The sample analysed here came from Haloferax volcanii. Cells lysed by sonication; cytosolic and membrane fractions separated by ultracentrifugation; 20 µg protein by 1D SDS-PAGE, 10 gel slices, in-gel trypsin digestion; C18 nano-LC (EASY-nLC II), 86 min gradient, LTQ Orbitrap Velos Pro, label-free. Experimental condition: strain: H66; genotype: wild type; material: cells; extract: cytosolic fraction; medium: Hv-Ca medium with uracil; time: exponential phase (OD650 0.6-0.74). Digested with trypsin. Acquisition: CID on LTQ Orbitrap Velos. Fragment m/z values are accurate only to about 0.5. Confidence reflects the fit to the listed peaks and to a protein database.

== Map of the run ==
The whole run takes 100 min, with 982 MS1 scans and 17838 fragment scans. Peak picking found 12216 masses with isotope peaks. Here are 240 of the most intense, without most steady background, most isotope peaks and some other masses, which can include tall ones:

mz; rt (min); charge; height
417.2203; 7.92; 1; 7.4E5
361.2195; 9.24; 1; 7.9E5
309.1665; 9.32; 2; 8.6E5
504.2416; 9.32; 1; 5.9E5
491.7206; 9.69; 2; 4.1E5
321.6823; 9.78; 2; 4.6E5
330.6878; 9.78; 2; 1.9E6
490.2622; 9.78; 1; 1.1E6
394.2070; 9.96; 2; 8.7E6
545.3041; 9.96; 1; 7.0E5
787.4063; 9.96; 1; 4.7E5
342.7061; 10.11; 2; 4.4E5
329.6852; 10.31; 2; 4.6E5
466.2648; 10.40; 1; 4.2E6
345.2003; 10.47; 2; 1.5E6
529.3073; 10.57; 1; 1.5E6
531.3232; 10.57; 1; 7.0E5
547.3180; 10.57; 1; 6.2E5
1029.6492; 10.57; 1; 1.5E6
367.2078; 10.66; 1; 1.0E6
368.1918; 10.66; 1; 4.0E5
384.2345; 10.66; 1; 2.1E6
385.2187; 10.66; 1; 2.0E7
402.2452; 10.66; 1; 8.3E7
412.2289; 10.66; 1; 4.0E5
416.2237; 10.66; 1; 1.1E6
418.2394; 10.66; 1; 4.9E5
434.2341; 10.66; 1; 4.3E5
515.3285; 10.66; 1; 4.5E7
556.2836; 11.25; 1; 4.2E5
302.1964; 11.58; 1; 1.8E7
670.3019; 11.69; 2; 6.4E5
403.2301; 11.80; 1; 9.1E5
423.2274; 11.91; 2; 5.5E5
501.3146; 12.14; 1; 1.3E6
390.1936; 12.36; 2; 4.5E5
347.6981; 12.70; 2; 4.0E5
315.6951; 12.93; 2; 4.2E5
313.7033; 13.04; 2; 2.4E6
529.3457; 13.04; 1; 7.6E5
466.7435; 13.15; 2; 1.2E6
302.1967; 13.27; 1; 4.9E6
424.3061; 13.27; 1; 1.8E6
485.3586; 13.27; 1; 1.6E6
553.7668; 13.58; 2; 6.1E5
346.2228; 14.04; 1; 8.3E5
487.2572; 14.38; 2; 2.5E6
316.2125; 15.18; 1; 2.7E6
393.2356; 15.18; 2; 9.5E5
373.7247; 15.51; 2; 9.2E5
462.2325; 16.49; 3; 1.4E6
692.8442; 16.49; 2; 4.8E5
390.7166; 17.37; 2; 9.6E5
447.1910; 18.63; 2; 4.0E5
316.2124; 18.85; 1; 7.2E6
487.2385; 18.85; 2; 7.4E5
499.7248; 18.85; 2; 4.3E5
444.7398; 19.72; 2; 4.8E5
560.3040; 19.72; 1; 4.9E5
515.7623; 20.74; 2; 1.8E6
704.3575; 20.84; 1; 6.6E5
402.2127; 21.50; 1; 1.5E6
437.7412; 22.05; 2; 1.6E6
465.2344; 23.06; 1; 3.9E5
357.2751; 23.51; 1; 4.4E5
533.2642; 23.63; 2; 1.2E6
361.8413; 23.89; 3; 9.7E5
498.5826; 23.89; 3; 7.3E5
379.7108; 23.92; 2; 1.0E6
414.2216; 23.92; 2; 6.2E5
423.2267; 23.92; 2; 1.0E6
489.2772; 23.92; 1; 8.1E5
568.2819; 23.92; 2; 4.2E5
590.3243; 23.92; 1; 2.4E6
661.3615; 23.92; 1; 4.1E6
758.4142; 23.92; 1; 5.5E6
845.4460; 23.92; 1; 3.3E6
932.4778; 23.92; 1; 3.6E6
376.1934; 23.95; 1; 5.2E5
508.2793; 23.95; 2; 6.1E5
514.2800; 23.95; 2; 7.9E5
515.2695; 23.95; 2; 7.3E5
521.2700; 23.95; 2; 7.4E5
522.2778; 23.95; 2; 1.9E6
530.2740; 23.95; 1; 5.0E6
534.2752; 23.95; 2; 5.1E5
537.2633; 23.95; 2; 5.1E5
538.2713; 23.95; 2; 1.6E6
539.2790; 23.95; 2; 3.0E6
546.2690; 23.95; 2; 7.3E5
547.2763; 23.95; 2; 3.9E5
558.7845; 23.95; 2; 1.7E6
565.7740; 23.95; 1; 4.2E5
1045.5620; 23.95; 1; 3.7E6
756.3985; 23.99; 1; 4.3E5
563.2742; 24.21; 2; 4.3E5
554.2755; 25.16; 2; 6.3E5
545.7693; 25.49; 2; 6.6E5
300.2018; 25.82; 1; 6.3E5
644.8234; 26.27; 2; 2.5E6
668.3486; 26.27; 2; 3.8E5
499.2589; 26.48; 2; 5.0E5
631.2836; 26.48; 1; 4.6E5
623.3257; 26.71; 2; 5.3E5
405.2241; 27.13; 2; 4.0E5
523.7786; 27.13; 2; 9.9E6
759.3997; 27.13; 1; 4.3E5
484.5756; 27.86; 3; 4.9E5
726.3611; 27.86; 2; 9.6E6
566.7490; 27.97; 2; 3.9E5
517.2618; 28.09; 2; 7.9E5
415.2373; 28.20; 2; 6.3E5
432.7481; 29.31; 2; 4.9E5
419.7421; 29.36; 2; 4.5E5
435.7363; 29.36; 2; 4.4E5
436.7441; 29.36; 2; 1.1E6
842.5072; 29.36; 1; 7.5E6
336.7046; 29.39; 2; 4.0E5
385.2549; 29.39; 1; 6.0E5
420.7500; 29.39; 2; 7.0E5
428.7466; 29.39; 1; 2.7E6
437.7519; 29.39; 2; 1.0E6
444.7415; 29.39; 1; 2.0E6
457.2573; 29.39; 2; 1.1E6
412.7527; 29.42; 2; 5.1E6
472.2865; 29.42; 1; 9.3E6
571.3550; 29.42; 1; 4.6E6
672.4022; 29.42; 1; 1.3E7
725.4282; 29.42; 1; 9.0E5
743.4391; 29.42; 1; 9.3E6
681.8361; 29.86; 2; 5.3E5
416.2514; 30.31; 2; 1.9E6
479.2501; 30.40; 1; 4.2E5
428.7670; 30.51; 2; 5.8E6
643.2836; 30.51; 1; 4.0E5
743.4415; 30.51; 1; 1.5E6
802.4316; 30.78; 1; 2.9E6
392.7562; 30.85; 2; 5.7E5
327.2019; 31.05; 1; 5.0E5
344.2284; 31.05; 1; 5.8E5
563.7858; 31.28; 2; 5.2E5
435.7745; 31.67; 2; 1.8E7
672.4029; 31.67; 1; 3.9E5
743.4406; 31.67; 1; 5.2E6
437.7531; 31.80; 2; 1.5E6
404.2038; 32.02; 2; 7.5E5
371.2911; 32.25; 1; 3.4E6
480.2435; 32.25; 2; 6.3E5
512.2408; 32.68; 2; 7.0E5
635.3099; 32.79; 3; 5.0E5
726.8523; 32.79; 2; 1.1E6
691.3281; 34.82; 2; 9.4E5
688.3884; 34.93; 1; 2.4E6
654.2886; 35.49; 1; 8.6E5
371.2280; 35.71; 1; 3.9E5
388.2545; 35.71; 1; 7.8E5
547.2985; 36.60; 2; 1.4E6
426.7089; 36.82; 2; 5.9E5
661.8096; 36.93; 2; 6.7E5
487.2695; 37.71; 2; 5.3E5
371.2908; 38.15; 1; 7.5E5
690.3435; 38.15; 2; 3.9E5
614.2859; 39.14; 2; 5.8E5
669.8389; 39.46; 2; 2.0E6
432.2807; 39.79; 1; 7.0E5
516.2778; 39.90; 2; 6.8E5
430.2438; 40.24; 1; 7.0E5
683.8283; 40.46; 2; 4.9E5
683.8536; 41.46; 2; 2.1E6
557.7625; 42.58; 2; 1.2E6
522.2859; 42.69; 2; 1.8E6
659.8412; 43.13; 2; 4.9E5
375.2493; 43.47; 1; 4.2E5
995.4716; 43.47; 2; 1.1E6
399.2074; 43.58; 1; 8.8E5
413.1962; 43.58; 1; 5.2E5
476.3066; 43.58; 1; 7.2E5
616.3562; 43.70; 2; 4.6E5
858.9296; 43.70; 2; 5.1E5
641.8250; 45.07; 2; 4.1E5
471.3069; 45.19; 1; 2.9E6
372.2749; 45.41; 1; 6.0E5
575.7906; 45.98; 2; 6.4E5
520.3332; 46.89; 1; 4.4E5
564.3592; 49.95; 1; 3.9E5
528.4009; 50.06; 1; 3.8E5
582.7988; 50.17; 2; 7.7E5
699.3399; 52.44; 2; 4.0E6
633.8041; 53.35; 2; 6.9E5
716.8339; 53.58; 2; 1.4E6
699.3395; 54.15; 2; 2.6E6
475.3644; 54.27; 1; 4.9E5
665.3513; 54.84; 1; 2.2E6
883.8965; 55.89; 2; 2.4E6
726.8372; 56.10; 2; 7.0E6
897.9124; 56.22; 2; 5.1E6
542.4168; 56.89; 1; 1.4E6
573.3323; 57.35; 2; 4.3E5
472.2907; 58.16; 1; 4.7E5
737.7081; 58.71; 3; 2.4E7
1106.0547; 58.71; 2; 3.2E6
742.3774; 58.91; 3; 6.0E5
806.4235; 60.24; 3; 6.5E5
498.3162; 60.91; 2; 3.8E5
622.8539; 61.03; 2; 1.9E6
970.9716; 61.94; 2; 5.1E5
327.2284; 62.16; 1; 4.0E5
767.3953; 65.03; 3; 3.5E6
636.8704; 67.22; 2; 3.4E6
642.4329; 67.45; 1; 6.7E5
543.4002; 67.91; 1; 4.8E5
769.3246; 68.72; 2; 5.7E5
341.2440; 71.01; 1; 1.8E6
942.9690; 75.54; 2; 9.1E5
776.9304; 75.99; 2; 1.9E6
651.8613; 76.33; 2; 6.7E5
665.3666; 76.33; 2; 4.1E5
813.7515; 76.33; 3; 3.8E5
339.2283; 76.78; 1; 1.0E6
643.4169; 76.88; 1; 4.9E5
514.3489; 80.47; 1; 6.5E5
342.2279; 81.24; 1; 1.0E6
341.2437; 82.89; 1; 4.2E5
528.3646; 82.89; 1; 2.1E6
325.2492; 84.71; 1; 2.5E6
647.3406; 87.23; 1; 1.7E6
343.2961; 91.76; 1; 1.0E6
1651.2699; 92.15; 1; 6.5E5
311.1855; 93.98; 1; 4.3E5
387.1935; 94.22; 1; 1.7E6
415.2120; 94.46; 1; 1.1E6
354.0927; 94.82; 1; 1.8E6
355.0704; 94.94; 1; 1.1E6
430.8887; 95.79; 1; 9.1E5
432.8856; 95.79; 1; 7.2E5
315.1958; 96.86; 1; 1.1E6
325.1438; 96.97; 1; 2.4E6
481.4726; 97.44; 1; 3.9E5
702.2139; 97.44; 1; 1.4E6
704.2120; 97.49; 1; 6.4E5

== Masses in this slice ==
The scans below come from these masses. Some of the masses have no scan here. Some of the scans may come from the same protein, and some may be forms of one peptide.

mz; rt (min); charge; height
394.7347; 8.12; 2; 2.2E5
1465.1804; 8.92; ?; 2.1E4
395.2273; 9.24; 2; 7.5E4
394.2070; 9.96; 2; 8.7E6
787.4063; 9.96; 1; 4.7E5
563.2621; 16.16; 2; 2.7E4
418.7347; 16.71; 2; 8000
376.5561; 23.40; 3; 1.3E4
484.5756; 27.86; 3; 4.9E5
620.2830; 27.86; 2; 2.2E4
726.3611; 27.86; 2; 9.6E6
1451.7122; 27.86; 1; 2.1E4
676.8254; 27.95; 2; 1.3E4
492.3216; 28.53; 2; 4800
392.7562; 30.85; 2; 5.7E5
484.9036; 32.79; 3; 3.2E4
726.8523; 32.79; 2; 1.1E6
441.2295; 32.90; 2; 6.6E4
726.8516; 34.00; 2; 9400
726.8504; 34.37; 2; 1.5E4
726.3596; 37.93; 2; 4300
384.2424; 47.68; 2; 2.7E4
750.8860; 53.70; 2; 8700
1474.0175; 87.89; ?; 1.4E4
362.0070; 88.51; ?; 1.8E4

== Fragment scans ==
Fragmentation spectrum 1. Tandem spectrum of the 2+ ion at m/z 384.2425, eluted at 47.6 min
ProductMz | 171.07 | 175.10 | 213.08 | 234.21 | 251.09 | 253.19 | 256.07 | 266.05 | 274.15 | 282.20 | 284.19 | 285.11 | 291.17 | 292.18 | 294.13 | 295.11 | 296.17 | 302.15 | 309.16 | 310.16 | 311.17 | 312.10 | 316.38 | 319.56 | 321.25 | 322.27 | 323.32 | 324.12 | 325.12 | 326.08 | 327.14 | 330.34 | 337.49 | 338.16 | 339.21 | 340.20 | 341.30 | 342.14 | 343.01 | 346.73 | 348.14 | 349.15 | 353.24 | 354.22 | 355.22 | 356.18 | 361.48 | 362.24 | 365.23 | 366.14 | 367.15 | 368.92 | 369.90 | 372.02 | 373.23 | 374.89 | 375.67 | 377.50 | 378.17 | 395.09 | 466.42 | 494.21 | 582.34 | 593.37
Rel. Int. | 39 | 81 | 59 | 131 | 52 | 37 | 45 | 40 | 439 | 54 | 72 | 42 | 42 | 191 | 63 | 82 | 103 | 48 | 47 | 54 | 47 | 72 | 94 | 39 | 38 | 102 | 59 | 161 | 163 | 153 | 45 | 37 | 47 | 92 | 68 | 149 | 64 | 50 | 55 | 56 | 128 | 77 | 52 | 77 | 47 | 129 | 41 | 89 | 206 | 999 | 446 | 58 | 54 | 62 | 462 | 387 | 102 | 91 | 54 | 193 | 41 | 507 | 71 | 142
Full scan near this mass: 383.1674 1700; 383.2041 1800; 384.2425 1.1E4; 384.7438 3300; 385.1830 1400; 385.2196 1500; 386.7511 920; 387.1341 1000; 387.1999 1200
Assignments: y_1 175.10 | y_2 274.15 | b_3 282.20 | y_3-NH3 356.18 | y_3 373.23 | precursor-H2O^2+ 374.89 | b_4-NH3 378.17 | b_4 395.09 | b_5 494.21 | y_5-NH3 582.34 | b_6 593.37
Candidate: [Gln->pyro-Glu]-QGIIVVR
Conf.: fairly confident, 90%
From: Large ribosomal subunit protein eL15 (rpl15e, A0A558GDC4)

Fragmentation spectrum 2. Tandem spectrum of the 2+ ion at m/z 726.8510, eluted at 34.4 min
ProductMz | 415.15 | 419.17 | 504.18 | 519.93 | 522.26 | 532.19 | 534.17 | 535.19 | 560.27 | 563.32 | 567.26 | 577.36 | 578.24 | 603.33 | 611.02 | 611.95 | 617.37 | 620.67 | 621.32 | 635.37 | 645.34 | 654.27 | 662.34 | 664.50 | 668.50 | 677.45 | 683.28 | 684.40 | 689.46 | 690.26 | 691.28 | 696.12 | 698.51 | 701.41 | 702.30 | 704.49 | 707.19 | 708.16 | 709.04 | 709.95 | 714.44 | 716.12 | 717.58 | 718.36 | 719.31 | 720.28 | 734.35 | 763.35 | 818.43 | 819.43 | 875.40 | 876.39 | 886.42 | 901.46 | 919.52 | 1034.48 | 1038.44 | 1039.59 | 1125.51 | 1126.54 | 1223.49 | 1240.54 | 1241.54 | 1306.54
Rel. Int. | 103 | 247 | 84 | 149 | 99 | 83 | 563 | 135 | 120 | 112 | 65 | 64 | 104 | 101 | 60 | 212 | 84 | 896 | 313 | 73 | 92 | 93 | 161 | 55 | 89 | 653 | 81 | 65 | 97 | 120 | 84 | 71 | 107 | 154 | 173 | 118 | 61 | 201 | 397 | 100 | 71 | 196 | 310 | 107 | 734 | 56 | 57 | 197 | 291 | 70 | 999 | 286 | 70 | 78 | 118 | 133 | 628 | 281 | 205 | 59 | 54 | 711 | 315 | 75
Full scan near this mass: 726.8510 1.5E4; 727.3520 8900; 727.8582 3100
Assignments: b_4 415.15 | y_4 419.17 | y_10^2+ 519.93 | y_5 534.17 | y_5 13C 535.19 | b_5-H2O 560.27 | y_11^2+ 563.32 | b_5 578.24 | b_6-H2O 617.37 | y_12^2+ 620.67 | b_6 635.37 | y_6-NH3 645.34 | y_6 662.34 | y_13^2+ 677.45 | y_7-NH3 702.30 | precursor-H2O^2+ 717.58 | y_7 719.31 | y_7 13C 720.28 | b_7 734.35 | a_8 763.35 | y_8 818.43 | y_8 13C 819.43 | y_9 875.40 | y_9 13C 876.39 | b_9-H2O 901.46 | b_9 919.52 | b_10 1034.48 | y_10 1038.44 | y_10 13C 1039.59 | y_11 1125.51 | y_11 13C 1126.54 | y_12-NH3 1223.49 | y_12 1240.54 | y_12 13C 1241.54 | b_13 1306.54
Candidate: VLN[Deamidated]SYGVGQDGSQK
Conf.: confident, 98%
From: Large ribosomal subunit protein eL15 (rpl15e, A0A558GDC4)

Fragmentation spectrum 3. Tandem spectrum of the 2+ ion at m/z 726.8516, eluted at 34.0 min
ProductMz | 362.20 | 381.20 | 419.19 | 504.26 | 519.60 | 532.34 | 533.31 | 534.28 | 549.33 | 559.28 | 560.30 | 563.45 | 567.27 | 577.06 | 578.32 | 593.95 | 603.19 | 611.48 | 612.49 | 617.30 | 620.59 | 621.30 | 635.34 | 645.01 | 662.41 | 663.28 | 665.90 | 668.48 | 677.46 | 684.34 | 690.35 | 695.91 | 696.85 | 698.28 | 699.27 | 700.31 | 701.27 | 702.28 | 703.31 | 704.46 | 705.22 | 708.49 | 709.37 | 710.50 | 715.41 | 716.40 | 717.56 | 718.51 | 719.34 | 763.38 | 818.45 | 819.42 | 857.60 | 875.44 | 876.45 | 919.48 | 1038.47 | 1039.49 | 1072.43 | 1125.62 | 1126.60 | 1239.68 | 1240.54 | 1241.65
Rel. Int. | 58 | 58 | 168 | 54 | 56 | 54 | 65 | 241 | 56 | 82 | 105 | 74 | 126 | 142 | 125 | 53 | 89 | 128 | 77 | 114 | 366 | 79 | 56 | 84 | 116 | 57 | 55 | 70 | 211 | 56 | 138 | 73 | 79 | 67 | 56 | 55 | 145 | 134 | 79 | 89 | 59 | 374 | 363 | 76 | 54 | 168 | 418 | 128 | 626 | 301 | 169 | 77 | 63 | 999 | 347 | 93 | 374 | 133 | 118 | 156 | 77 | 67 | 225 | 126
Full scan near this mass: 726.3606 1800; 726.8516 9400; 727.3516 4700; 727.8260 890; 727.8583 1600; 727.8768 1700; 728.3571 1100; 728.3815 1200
The same precursor as scan 2 and at about the same time. The peaks in common include scan 2's y_8, y_9, y_10, y_11, y_11^2+, y_12, y_12^2+ and y_13^2+.
Assignments: y_3 362.20 | y_4 419.19 | y_5 534.28 | b_5-H2O 560.30 | y_11^2+ 563.45 | b_5 578.32 | b_6-H2O 617.30 | y_12^2+ 620.59 | b_6 635.34 | y_6 662.41 | y_6 13C 663.28 | y_13^2+ 677.46 | y_7-H2O 701.27 | b_7-H2O 716.40 | precursor-H2O^2+ 717.56 | y_7 719.34 | y_8 818.45 | y_8 13C 819.42 | y_9 875.44 | y_9 13C 876.45 | b_9 919.48 | y_10 1038.47 | y_10 13C 1039.49 | y_11 1125.62 | y_11 13C 1126.60 | y_12 1240.54 | y_12 13C 1241.65
Candidate: VLN[Deamidated]SYGVGQDGSQK
Conf.: fairly confident, 95%
From: Large ribosomal subunit protein eL15 (rpl15e, A0A558GDC4)

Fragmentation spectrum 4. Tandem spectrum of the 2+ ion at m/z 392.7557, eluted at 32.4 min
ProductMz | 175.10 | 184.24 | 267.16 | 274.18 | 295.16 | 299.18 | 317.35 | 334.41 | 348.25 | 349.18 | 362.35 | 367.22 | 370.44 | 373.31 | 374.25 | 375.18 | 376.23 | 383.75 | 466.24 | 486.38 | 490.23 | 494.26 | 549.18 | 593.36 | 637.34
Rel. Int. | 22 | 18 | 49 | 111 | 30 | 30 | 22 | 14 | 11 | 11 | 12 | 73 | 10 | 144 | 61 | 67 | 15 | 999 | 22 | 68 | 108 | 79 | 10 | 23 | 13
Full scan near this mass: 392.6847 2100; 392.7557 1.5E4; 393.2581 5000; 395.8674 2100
Against scan 1, the neutral mass is about 17.03 Da heavier. Recurring here: scan 1's y_1, y_2 and y_3. Shifted by that mass: scan 1's b_3 to 299.18.
Assignments: y_1 175.10 | y_2 274.18 | b_3 299.18 | y_3 373.31 | precursor-H2O^2+ 383.75 | y_4 486.38 | b_5-NH3 494.26 | b_6-NH3 593.36
Candidate: QGIIVVR
Conf.: confident, 98%
From: Large ribosomal subunit protein eL15 (rpl15e, A0A558GDC4)

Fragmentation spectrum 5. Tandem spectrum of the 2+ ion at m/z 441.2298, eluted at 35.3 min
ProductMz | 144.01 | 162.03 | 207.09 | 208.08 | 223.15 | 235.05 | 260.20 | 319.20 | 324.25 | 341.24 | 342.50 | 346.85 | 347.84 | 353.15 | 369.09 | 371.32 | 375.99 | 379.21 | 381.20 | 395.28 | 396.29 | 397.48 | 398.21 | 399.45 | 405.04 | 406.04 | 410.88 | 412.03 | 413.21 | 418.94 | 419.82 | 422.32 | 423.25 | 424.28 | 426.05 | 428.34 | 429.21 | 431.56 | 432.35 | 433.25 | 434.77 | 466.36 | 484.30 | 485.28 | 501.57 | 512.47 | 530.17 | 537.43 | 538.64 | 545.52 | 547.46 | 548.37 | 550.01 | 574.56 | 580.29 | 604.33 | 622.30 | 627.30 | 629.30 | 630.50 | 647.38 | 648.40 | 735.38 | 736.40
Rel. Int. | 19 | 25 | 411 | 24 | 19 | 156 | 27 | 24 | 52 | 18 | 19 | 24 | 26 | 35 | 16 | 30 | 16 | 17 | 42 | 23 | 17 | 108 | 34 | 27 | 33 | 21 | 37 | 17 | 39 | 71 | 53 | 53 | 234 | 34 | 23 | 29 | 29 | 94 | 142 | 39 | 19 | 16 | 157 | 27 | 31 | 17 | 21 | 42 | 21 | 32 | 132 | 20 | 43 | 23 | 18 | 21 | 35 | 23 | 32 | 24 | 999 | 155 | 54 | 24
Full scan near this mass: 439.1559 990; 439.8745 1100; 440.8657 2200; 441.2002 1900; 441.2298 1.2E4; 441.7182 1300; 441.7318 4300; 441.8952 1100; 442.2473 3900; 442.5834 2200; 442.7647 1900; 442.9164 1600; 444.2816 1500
Assignments: a_2 207.09 | b_2 235.05 | y_2 260.20 | b_3 398.21 | precursor-H2O^2+ 432.35 | y_4 484.30 | b_5-H2O 604.33 | b_5 622.30 | y_5-H2O 629.30 | y_5 647.38 | y_5 13C 648.40 | b_6 735.38 | b_6 13C 736.40
Candidate: SFYSHIK
Conf.: confident, 99%
From: Large ribosomal subunit protein eL15 (rpl15e, A0A558GDC4)

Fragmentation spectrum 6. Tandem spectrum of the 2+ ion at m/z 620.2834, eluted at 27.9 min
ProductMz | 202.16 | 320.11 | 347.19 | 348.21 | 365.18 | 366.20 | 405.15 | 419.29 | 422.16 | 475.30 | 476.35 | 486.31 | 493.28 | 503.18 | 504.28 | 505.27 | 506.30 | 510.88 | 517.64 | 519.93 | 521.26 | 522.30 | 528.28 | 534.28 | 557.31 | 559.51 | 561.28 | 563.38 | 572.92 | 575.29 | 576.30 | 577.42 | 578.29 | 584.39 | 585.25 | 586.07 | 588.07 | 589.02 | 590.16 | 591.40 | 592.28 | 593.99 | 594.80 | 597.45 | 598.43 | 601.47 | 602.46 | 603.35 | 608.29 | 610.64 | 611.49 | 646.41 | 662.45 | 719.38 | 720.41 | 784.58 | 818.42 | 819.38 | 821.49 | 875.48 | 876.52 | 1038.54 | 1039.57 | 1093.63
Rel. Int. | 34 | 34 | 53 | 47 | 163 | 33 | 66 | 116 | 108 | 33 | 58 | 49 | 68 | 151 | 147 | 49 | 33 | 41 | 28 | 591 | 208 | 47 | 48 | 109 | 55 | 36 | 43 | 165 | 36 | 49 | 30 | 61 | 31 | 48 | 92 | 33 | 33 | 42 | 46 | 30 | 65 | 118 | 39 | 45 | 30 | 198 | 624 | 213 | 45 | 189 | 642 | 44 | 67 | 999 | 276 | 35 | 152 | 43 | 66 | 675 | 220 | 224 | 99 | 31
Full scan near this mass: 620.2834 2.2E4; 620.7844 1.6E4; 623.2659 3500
Against scan 2, the neutral mass is about 213.14 Da lighter. Recurring here: scan 2's y_5, y_6, y_7, y_8, y_9, y_10, y_10^2+ and y_11^2+. Shifted by that mass: that scan's b_4 to 202.16 (b_2 here), b_5 to 365.18 (b_3 here), b_6 to 422.16 (b_4 here), b_7 to 521.26 (b_5 here), b_10 to 821.49 (b_8 here).
Assignments: b_2 202.16 | b_3-H2O 347.19 | b_3 365.18 | b_3 13C 366.20 | b_4-NH3 405.15 | y_4 419.29 | b_4 422.16 | a_5 493.28 | b_5-H2O 503.18 | y_10^2+ 519.93 | b_5 521.26 | b_5 13C 522.30 | y_5 534.28 | b_6-NH3 561.28 | y_11^2+ 563.38 | b_6 578.29 | precursor-H2O^2+ 611.49 | y_6 662.45 | y_7 719.38 | y_7 13C 720.41 | y_8 818.42 | y_8 13C 819.38 | b_8 821.49 | y_9 875.48 | y_9 13C 876.52 | y_10 1038.54 | y_10 13C 1039.57 | b_11 1093.63
Candidate: NSYGVGQDGSQK
Conf.: confident, 99%
From: Large ribosomal subunit protein eL15 (rpl15e, A0A558GDC4)

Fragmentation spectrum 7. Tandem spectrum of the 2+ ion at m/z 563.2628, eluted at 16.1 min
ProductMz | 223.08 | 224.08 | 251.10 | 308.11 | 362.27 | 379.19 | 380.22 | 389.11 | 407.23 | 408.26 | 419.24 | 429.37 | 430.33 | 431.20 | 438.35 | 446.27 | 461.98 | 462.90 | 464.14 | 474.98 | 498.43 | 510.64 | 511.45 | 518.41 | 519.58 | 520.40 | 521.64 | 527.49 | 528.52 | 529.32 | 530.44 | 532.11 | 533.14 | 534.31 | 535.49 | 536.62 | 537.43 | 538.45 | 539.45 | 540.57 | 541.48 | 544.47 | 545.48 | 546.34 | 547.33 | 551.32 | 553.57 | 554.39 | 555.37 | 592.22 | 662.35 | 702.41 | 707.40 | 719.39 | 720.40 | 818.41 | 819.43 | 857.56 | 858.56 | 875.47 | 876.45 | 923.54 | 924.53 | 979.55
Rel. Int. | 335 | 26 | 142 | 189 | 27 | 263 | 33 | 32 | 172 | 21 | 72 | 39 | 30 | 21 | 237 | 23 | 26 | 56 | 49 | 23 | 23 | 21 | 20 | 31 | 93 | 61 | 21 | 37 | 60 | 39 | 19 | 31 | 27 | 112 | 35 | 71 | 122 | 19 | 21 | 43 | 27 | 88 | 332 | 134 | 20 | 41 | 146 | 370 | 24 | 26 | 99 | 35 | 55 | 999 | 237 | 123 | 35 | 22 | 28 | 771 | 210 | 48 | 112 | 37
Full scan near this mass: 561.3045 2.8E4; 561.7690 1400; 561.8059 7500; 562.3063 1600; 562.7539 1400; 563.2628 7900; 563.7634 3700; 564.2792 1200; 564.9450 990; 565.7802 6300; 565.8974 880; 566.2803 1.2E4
Relative to scan 6, this peptide measures about 114.04 Da lighter. Recurring here: scan 6's y_4, y_5, y_6, y_7, y_8 and y_9. Shifted by that mass: scan 6's b_3 to 251.10 (b_2 here), b_4 to 308.11 (b_3 here), b_5 to 407.23 (b_4 here), b_8 to 707.40 (b_7 here), b_11 to 979.55 (b_10 here).
Assignments: a_2 223.08 | b_2 251.10 | b_3 308.11 | y_3 362.27 | a_4 379.19 | b_4 407.23 | b_4 13C 408.26 | y_4 419.24 | y_9^2+ 438.35 | b_5-H2O 446.27 | y_5 534.31 | y_5 13C 535.49 | precursor-H2O^2+ 554.39 | b_6 592.22 | y_6 662.35 | y_7-NH3 702.41 | b_7 707.40 | y_7 719.39 | y_7 13C 720.40 | y_8 818.41 | y_8 13C 819.43 | y_9 875.47 | y_9 13C 876.45 | b_10 979.55
Candidate: SYGVGQDGSQK
Conf.: confident, 99%
From: Large ribosomal subunit protein eL15 (rpl15e, A0A558GDC4)

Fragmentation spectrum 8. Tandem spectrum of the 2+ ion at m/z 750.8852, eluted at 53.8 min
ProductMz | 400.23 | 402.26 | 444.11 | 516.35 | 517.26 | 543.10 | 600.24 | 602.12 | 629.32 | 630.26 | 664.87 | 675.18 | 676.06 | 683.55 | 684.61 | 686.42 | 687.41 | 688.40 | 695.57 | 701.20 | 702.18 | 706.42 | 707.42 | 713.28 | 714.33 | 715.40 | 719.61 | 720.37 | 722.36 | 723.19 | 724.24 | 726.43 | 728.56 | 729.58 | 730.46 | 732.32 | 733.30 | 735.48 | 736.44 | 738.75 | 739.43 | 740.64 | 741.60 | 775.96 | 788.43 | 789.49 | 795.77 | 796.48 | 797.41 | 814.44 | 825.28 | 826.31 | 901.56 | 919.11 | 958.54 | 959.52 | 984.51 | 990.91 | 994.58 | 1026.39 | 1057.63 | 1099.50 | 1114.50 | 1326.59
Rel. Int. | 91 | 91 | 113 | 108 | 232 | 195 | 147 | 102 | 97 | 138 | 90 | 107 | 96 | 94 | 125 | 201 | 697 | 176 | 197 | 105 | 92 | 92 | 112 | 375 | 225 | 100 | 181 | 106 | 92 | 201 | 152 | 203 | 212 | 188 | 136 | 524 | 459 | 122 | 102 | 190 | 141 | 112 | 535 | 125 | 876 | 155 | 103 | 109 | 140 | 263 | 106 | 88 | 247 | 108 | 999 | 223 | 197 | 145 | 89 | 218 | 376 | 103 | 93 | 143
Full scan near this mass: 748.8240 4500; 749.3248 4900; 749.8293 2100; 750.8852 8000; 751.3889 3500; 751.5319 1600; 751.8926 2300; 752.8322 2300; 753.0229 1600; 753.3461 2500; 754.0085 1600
Assignments: y_3 402.26 | b_5 444.11 | y_4 517.26 | b_6 543.10 | b_7 600.24 | y_12^2+ 629.32 | y_5 630.26 | y_13^2+ 664.87 | y_6 687.41 | y_6 13C 688.40 | b_8 713.28 | b_8 13C 714.33 | precursor-H2O^2+ 741.60 | y_7 788.43 | y_7 13C 789.49 | b_9-H2O 796.48 | b_9 814.44 | y_8 901.56 | y_9 958.54 | y_9 13C 959.52 | b_11 984.51 | y_10 1057.63 | b_12 1099.50 | b_14 1326.59
Candidate: DGAAEVGITGLDQVR
Conf.: confident, 99%
From: ATP phosphoribosyltransferase (hisG, A0A8T5CNS3)

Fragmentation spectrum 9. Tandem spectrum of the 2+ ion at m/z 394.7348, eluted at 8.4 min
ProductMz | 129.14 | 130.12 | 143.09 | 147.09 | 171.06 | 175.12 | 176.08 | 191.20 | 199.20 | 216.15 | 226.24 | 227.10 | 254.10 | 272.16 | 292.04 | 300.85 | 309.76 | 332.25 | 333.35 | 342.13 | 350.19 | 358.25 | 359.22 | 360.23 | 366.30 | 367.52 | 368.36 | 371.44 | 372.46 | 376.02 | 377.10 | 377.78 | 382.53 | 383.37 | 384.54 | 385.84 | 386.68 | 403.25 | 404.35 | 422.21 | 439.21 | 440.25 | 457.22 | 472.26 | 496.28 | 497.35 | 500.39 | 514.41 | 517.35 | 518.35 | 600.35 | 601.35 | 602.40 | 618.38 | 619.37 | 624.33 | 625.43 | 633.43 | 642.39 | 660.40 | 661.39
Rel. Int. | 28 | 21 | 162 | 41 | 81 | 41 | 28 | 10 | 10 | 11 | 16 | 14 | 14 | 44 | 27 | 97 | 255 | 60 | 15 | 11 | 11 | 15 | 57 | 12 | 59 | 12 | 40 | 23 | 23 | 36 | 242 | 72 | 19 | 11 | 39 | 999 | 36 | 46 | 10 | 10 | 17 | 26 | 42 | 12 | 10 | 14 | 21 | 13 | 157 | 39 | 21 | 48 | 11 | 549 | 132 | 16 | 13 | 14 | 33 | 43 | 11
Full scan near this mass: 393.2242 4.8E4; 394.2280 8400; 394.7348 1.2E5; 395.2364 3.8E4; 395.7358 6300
Assignments: y_1-H2O 129.14 | a_2 143.09 | y_1 147.09 | b_2 171.06 | b_3 272.16 | y_6-H2O^2+ 300.85 | y_6^2+ 309.76 | y_3 332.25 | y_7^2+ 366.30 | precursor-H2O^2+ 385.84 | y_4 403.25 | y_4 13C 404.35 | b_5-NH3 440.25 | b_5 457.22 | y_5 517.35 | y_5 13C 518.35 | y_6-H2O 600.35 | y_6-NH3 601.35 | y_6-NH3 13C 602.40 | y_6 618.38 | y_6 13C 619.37 | b_7 642.39
Candidate: GLTNAGKK
Conf.: confident, 99%
From: Large ribosomal subunit protein eL15 (rpl15e, A0A558GDC4)

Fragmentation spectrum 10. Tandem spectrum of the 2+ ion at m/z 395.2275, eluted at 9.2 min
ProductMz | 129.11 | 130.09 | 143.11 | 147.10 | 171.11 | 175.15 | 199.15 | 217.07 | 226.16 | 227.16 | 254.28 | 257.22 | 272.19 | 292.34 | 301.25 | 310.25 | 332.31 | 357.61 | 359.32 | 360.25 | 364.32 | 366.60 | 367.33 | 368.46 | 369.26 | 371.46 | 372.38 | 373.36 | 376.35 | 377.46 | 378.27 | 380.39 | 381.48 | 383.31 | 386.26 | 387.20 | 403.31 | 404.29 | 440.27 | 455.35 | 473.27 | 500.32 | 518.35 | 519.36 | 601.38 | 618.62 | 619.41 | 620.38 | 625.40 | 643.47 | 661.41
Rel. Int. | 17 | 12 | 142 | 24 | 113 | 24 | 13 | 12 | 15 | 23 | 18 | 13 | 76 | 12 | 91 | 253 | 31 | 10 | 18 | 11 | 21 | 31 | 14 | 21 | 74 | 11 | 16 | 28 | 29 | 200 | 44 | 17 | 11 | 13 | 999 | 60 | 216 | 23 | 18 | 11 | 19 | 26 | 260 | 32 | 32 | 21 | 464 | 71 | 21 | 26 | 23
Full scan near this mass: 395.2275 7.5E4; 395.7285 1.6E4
Relative to scan 9, this peptide measures about 0.99 Da heavier. Shared peaks include scan 9's b_2, b_3, y_1, y_3, y_4 and y_6^2+.
Assignments: a_2 143.11 | y_1 147.10 | b_2 171.11 | b_3 272.19 | y_6-H2O^2+ 301.25 | y_6^2+ 310.25 | y_3 332.31 | b_4-H2O 369.26 | precursor-H2O^2+ 386.26 | y_4 403.31 | y_4 13C 404.29 | y_5-H2O 500.32 | y_5 518.35 | y_5 13C 519.36 | y_6-H2O 601.38 | y_6 619.41 | y_6 13C 620.38 | b_7-H2O 625.40 | b_7 643.47
Candidate: GLTN[Deamidated]AGKK
Conf.: confident, 99%
From: Large ribosomal subunit protein eL15 (rpl15e, A0A558GDC4)

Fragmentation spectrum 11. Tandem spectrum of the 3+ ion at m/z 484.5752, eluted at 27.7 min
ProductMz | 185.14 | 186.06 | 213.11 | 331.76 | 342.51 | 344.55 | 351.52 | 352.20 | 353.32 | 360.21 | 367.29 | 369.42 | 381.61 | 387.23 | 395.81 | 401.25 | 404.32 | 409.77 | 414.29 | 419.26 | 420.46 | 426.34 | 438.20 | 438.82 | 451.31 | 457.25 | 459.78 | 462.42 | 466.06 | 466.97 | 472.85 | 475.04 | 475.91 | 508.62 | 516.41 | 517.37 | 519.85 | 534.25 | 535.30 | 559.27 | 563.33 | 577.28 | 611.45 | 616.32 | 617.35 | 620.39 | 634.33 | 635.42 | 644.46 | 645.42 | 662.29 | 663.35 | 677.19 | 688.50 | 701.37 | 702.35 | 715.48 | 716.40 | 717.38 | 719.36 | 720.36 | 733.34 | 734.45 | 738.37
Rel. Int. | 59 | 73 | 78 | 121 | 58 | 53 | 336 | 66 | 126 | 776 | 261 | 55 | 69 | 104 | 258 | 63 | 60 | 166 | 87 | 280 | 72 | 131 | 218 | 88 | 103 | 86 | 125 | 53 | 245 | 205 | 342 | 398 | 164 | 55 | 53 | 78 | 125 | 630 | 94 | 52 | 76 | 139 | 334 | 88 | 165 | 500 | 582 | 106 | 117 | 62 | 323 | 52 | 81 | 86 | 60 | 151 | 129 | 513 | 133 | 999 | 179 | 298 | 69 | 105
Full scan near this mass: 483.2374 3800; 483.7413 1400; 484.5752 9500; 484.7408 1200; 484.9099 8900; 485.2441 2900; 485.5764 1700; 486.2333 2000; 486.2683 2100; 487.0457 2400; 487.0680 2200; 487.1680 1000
Against scan 2, this peptide measures about 0.98 Da lighter. Shared peaks include that scan's y_4, y_5, y_6, y_7, y_10^2+, y_11^2+ and y_12^2+.
Assignments: a_2 185.14 | b_2 213.11 | y_6^2+ 331.76 | y_7^2+ 360.21 | b_7^2+ 367.29 | b_8^2+ 395.81 | y_8^2+ 409.77 | b_4 414.29 | y_4 419.26 | y_4 13C 420.46 | y_9^2+ 438.20 | b_9^2+ 459.78 | y_10^2+ 519.85 | y_5 534.25 | y_5 13C 535.30 | b_5-H2O 559.27 | y_11^2+ 563.33 | b_5 577.28 | b_6-H2O 616.32 | y_12^2+ 620.39 | b_6 634.33 | b_6 13C 635.42 | b_13-H2O^2+ 644.46 | y_6 662.29 | y_6 13C 663.35 | y_7-NH3 702.35 | y_7 719.36 | y_7 13C 720.36 | b_7 733.34 | b_7 13C 734.45
Candidate: VLNSYGVGQDGSQK
Conf.: confident, 99%
From: Large ribosomal subunit protein eL15 (rpl15e, A0A558GDC4)

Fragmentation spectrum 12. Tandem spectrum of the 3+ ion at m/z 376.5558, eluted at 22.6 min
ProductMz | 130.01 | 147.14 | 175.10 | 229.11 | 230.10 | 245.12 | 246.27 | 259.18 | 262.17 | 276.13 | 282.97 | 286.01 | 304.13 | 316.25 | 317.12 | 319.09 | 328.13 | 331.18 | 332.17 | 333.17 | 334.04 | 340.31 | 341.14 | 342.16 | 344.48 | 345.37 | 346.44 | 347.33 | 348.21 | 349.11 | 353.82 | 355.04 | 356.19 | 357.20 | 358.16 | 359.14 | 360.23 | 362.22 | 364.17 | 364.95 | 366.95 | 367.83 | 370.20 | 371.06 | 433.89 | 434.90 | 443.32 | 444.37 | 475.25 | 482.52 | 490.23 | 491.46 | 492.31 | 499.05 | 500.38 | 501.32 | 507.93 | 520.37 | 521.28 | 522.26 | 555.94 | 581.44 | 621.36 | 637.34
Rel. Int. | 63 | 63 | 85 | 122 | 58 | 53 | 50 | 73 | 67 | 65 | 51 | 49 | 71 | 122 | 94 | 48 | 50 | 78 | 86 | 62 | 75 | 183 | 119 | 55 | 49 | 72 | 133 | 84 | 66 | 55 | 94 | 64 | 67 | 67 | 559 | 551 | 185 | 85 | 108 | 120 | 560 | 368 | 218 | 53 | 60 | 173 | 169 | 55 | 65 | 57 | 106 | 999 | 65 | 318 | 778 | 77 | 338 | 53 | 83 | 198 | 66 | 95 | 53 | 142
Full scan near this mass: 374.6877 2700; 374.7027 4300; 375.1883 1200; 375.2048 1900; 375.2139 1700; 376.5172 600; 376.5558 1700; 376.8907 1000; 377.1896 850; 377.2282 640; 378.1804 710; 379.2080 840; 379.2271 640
Assignments: y_1 147.14 | y_2 262.17 | y_7^2+ 443.32 | b_8^2+ 491.46 | y_8^2+ 507.93
Candidate: IERPTRLDK
Conf.: fairly confident, 85%
Close rivals: something else (doubtful, 15%)
From: Large ribosomal subunit protein eL15 (rpl15e, A0A558GDC4)

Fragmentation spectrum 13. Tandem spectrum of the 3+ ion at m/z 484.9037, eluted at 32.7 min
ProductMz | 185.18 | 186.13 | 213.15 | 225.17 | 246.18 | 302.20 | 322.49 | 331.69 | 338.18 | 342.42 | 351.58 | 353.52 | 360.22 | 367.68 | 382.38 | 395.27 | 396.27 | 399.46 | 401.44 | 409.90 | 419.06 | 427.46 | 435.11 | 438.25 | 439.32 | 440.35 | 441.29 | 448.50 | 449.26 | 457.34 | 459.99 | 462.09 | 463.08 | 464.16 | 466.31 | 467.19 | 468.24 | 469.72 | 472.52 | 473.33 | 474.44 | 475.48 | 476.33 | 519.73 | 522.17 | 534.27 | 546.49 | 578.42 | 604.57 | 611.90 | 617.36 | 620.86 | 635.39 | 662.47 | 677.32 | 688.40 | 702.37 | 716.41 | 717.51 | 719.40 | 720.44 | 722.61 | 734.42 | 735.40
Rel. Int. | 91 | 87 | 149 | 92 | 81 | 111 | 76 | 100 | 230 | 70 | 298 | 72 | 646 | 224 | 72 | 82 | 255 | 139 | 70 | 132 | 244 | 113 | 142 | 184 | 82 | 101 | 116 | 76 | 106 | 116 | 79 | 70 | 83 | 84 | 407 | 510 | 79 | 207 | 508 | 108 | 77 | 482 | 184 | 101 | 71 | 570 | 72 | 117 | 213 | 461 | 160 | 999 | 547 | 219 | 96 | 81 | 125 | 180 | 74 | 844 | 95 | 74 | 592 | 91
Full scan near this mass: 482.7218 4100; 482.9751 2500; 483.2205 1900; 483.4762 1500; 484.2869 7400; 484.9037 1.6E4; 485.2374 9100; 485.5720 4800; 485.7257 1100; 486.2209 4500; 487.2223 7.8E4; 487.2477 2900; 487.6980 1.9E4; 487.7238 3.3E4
Same neutral mass as scan 3, in a different charge state. Recurring here: scan 3's b_5, b_6, y_5, y_6, y_7, y_12^2+ and y_13^2+.
Assignments: a_2 185.18 | b_2 213.15 | y_7^2+ 360.22 | b_7^2+ 367.68 | b_8^2+ 396.27 | y_8^2+ 409.90 | y_9^2+ 438.25 | y_10^2+ 519.73 | y_5 534.27 | b_11^2+ 546.49 | b_5 578.42 | b_6-H2O 617.36 | y_12^2+ 620.86 | b_6 635.39 | y_6 662.47 | y_13^2+ 677.32 | b_7-H2O 716.41 | b_7-H2O 13C 717.51 | y_7 719.40 | y_7 13C 720.44 | b_7 734.42 | b_7 13C 735.40
Candidate: VLN[Deamidated]SYGVGQDGSQK
Conf.: fairly confident, 95%
From: Large ribosomal subunit protein eL15 (rpl15e, A0A558GDC4)

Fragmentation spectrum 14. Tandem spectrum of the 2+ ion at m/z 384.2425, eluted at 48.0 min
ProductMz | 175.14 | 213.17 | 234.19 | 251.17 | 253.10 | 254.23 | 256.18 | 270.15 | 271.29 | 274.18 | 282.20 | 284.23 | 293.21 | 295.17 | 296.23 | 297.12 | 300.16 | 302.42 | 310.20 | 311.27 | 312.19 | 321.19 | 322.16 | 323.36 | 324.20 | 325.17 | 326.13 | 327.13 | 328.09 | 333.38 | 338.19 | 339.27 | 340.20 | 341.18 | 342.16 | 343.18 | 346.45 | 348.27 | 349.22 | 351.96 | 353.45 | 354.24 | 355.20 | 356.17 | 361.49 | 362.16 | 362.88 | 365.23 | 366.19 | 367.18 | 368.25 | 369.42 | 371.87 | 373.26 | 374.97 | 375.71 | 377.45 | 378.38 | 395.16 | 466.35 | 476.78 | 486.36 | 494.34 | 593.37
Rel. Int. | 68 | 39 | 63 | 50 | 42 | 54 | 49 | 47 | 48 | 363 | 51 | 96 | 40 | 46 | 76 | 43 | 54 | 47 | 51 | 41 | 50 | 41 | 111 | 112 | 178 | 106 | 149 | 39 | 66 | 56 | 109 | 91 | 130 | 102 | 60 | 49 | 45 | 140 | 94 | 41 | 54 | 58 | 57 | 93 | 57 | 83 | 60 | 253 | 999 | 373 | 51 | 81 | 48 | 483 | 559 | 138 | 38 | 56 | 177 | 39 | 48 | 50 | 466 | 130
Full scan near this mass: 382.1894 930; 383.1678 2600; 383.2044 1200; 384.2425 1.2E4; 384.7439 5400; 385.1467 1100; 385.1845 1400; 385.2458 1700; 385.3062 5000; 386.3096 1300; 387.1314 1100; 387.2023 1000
The same precursor as scan 1 and at about the same time. Shared peaks include scan 1's b_3, b_4, b_5, b_6, y_1, y_2 and y_3.
Assignments: y_1 175.14 | a_3 254.23 | y_2-H2O 256.18 | y_2 274.18 | b_3 282.20 | y_3 373.26 | precursor-H2O^2+ 374.97 | b_4 395.16 | y_4 486.36 | b_5 494.34 | b_6 593.37
Candidate: [Gln->pyro-Glu]-QGIIVVR
Conf.: confident, 98%
From: Large ribosomal subunit protein eL15 (rpl15e, A0A558GDC4)

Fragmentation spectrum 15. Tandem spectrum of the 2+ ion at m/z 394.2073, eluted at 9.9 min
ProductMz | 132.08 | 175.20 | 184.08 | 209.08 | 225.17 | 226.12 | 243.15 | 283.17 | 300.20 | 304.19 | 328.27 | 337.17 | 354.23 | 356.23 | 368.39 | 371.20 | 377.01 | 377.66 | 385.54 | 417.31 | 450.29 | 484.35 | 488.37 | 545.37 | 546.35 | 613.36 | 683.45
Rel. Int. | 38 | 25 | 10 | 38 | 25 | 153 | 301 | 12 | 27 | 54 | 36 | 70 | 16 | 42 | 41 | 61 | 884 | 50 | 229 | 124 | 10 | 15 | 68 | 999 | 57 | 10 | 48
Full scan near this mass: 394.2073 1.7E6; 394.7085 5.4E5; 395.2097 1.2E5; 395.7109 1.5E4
Assignments: y_1 175.20 | b_2-H2O 225.17 | b_2-NH3 226.12 | b_2 243.15 | b_3-NH3 283.17 | b_3 300.20 | y_2 304.19 | y_6-H2O^2+ 328.27 | y_6^2+ 337.17 | b_4-NH3 354.23 | b_4 371.20 | precursor-H2O^2+ 385.54 | y_3 417.31 | b_5 484.35 | y_4 488.37 | y_5 545.37 | y_5 13C 546.35 | b_6 613.36
Candidate: NQGAIER
Conf.: confident, 99%
From: Large ribosomal subunit protein eL15 (rpl15e, A0A558GDC4)

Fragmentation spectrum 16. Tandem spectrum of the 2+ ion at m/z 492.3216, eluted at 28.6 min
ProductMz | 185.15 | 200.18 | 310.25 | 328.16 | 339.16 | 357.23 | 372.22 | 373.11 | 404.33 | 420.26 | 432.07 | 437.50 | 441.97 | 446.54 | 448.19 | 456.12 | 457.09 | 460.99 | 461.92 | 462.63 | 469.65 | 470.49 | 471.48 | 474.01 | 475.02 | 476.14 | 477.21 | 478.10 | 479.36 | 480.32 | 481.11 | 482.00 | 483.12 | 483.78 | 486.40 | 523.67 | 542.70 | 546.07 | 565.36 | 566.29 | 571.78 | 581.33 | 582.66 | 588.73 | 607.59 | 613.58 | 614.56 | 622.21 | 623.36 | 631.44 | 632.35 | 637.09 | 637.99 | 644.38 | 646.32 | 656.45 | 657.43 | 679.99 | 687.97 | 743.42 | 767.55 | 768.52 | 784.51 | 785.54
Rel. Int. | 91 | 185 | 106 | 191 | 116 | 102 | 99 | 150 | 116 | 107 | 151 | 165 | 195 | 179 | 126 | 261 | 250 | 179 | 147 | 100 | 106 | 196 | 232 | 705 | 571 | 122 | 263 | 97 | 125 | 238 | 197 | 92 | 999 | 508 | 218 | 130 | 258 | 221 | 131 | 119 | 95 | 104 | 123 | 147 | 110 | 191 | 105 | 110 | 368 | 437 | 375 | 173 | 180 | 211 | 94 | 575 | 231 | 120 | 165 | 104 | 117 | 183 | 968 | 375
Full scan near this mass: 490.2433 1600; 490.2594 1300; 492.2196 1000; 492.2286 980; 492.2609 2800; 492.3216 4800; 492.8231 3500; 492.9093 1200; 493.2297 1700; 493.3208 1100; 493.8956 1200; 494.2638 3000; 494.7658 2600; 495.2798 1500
Assignments: b_2 200.18 | b_3-H2O 310.25 | b_3 328.16 | y_3 373.11 | b_5-H2O 480.32 | precursor-H2O^2+ 483.12 | y_4 486.40 | y_6 656.45 | y_6 13C 657.43 | y_7 784.51 | y_7 13C 785.54
Candidate: AKQGIIVVR
Conf.: confident, 98%
From: Large ribosomal subunit protein eL15 (rpl15e, A0A558GDC4)

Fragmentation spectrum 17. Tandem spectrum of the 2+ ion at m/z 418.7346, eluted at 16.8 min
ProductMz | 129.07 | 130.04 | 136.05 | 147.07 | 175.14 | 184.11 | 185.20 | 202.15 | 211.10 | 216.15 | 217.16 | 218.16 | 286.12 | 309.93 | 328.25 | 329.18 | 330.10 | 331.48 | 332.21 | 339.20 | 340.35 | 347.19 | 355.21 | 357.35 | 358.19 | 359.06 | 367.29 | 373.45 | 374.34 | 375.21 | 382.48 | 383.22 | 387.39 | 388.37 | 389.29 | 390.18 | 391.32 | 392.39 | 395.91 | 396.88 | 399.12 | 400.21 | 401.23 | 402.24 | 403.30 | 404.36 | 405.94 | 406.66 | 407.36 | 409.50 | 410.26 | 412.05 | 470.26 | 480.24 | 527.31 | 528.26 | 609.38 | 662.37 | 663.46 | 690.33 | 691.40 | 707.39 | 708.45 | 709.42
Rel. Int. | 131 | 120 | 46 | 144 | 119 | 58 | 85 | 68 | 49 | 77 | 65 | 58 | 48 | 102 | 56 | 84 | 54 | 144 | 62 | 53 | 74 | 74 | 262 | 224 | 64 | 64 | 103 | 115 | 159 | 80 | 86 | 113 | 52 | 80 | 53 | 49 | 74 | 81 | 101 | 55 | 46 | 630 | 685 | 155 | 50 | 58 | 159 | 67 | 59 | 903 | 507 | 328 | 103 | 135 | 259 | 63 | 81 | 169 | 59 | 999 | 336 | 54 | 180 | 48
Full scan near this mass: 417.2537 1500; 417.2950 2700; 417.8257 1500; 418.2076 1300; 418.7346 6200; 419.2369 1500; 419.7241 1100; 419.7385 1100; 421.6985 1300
Assignments: y_1-H2O 129.07 | Y immonium 136.05 | y_1 147.07 | b_2-NH3 211.10 | a_3 329.18 | b_3-H2O 339.20 | y_3 367.29 | y_6^2+ 383.22 | precursor-H2O^2+ 409.50 | b_4 470.26 | y_4 480.24 | b_5 527.31 | b_5 13C 528.26 | y_5 609.38 | a_6 662.37 | b_6 690.33 | b_6 13C 691.40
Candidate: ARELGYK
Conf.: confident, 99%
From: Large ribosomal subunit protein eL15 (rpl15e, A0A558GDC4)

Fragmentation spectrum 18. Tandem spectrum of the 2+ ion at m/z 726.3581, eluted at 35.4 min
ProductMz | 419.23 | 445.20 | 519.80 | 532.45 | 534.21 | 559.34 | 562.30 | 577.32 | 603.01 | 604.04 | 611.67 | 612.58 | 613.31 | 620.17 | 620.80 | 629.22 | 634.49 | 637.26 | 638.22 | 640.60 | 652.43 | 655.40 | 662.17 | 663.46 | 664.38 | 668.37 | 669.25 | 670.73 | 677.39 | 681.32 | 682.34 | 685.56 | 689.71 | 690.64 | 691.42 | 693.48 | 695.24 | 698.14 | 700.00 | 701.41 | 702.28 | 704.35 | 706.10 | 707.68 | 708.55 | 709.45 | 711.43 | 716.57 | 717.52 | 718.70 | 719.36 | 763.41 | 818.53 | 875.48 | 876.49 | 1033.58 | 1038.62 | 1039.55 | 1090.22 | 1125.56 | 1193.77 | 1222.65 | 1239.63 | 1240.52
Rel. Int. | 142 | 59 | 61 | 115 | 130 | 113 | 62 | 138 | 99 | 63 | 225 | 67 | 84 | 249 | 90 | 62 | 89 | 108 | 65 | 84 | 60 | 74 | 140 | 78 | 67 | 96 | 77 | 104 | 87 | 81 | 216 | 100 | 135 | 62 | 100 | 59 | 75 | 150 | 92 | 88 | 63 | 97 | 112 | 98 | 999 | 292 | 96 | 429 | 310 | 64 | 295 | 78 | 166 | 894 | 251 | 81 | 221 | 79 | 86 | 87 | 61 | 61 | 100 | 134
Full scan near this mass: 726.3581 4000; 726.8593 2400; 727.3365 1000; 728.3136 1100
The same neutral mass as scan 11, at another charge, but 8 min later. Shared peaks include scan 11's b_5, b_6, y_4, y_5, y_7 and y_10^2+.
Assignments: y_4 419.23 | y_10^2+ 519.80 | y_5 534.21 | b_5-H2O 559.34 | b_5 577.32 | b_6 634.49 | y_7 719.36 | y_8 818.53 | y_9 875.48 | y_9 13C 876.49 | b_10 1033.58 | y_10 1038.62 | y_10 13C 1039.55 | y_11 1125.56 | y_12-NH3 1222.65 | y_12 1239.63
Candidate: VLNSYGVGQDGSQK
Conf.: confident, 99%
From: Large ribosomal subunit protein eL15 (rpl15e, A0A558GDC4)

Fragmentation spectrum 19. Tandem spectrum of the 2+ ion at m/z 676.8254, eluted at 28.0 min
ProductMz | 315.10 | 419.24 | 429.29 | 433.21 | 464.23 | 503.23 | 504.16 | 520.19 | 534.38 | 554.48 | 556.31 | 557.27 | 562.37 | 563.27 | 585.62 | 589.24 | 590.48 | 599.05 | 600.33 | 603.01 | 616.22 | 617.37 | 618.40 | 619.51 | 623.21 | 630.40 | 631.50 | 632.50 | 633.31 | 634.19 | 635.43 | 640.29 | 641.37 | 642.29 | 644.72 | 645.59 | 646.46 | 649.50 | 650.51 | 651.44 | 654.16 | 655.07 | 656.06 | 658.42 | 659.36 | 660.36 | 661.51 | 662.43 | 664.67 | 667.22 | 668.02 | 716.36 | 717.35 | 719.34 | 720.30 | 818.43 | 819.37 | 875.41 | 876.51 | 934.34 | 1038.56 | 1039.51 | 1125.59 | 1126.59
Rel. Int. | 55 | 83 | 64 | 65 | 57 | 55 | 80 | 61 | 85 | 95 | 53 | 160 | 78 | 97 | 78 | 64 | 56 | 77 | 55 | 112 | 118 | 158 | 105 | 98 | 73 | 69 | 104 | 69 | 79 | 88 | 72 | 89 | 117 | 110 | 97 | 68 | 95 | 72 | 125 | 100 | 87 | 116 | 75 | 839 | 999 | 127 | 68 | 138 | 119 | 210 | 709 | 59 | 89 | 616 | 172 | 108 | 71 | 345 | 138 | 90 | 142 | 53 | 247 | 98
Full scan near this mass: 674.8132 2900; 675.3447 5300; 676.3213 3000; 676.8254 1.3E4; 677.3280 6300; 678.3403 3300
Against scan 18, the neutral mass is about 99.07 Da lighter. The peaks in common include that scan's y_4, y_5, y_7, y_8, y_9, y_10 and y_11. Moved by the same mass: scan 18's b_10 to 934.34 (b_9 here).
Assignments: b_3 315.10 | y_4 419.24 | y_9-H2O^2+ 429.29 | y_5 534.38 | y_11^2+ 563.27 | b_6-NH3 617.37 | y_6 662.43 | precursor-H2O^2+ 668.02 | y_7 719.34 | y_7 13C 720.30 | y_8 818.43 | y_9 875.41 | y_9 13C 876.51 | b_9 934.34 | y_10 1038.56 | y_10 13C 1039.51 | y_11 1125.59 | y_11 13C 1126.59
Candidate: LNSYGVGQDGSQK
Conf.: confident, 99%
From: Large ribosomal subunit protein eL15 (rpl15e, A0A558GDC4)

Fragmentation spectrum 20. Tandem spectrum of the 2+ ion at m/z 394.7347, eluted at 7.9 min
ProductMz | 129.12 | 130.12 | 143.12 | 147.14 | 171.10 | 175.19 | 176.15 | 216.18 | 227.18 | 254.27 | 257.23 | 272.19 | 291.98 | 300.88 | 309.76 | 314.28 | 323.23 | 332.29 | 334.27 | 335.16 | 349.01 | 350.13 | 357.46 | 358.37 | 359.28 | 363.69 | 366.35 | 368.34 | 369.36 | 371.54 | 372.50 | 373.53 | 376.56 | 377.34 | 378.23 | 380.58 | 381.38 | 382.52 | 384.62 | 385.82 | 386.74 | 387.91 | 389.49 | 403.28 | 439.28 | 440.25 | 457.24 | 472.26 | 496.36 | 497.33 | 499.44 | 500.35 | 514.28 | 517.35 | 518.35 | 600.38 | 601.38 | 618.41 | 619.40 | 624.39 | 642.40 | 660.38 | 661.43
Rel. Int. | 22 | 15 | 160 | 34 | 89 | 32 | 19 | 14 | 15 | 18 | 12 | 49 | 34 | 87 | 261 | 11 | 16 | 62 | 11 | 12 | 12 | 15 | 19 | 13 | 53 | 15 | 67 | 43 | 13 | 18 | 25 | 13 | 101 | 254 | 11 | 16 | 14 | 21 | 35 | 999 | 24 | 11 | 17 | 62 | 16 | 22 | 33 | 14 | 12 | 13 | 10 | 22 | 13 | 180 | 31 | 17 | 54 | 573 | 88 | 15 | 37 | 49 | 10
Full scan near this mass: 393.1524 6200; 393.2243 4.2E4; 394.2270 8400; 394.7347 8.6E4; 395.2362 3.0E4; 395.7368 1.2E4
The same precursor as scan 9 and at about the same time. The peaks in common include that scan's b_7, y_1, y_3, y_4, y_5, y_6, y_6^2+ and y_7^2+.
Assignments: y_1-H2O 129.12 | a_2 143.12 | y_1 147.14 | b_2 171.10 | b_3 272.19 | y_6-H2O^2+ 300.88 | y_6^2+ 309.76 | y_3 332.29 | y_7^2+ 366.35 | b_4-H2O 368.34 | b_4-H2O 13C 369.36 | precursor-H2O^2+ 385.82 | y_4 403.28 | b_5-NH3 440.25 | b_5 457.24 | y_5-NH3 500.35 | y_5 517.35 | y_5 13C 518.35 | y_6-NH3 601.38 | y_6 618.41 | y_6 13C 619.40 | b_7 642.40
Candidate: GLTNAGKK
Conf.: confident, 99%
From: Large ribosomal subunit protein eL15 (rpl15e, A0A558GDC4)

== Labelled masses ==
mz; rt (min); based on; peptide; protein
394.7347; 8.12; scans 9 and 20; GLTNAGKK; rpl15e
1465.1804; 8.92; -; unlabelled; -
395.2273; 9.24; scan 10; GLTN[Deamidated]AGKK; rpl15e
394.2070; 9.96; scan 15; NQGAIER; rpl15e
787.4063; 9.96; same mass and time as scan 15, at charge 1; NQGAIER; rpl15e
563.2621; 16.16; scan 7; SYGVGQDGSQK; rpl15e
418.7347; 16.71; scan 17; ARELGYK; rpl15e
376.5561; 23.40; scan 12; IERPTRLDK; rpl15e
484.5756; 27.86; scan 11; VLNSYGVGQDGSQK; rpl15e
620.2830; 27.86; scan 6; NSYGVGQDGSQK; rpl15e
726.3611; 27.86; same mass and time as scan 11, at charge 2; VLNSYGVGQDGSQK; rpl15e
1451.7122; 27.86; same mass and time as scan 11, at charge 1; VLNSYGVGQDGSQK; rpl15e
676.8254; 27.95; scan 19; LNSYGVGQDGSQK; rpl15e
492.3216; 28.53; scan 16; AKQGIIVVR; rpl15e
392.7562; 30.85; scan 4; QGIIVVR; rpl15e
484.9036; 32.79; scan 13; VLN[Deamidated]SYGVGQDGSQK; rpl15e
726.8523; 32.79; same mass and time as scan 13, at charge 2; VLN[Deamidated]SYGVGQDGSQK; rpl15e
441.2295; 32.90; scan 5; SFYSHIK; rpl15e
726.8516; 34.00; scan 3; VLN[Deamidated]SYGVGQDGSQK; rpl15e
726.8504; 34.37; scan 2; VLN[Deamidated]SYGVGQDGSQK; rpl15e
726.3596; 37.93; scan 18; VLNSYGVGQDGSQK; rpl15e
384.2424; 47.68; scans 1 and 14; [Gln->pyro-Glu]-QGIIVVR; rpl15e
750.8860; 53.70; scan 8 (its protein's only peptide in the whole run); DGAAEVGITGLDQVR; hisG (rests on one peptide)
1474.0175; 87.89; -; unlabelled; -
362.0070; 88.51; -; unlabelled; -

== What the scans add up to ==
- Scans 1, 2, 3, 4, 5, 6, 7, 9, 10, 11, 12, 13, 14, 15, 16, 17, 18, 19 and 20: 11 peptides of Large ribosomal subunit protein eL15 (rpl15e, A0A558GDC4). These scans cover residues 4-10, 34-65, 115-128 and 163-170 of its 196 residues.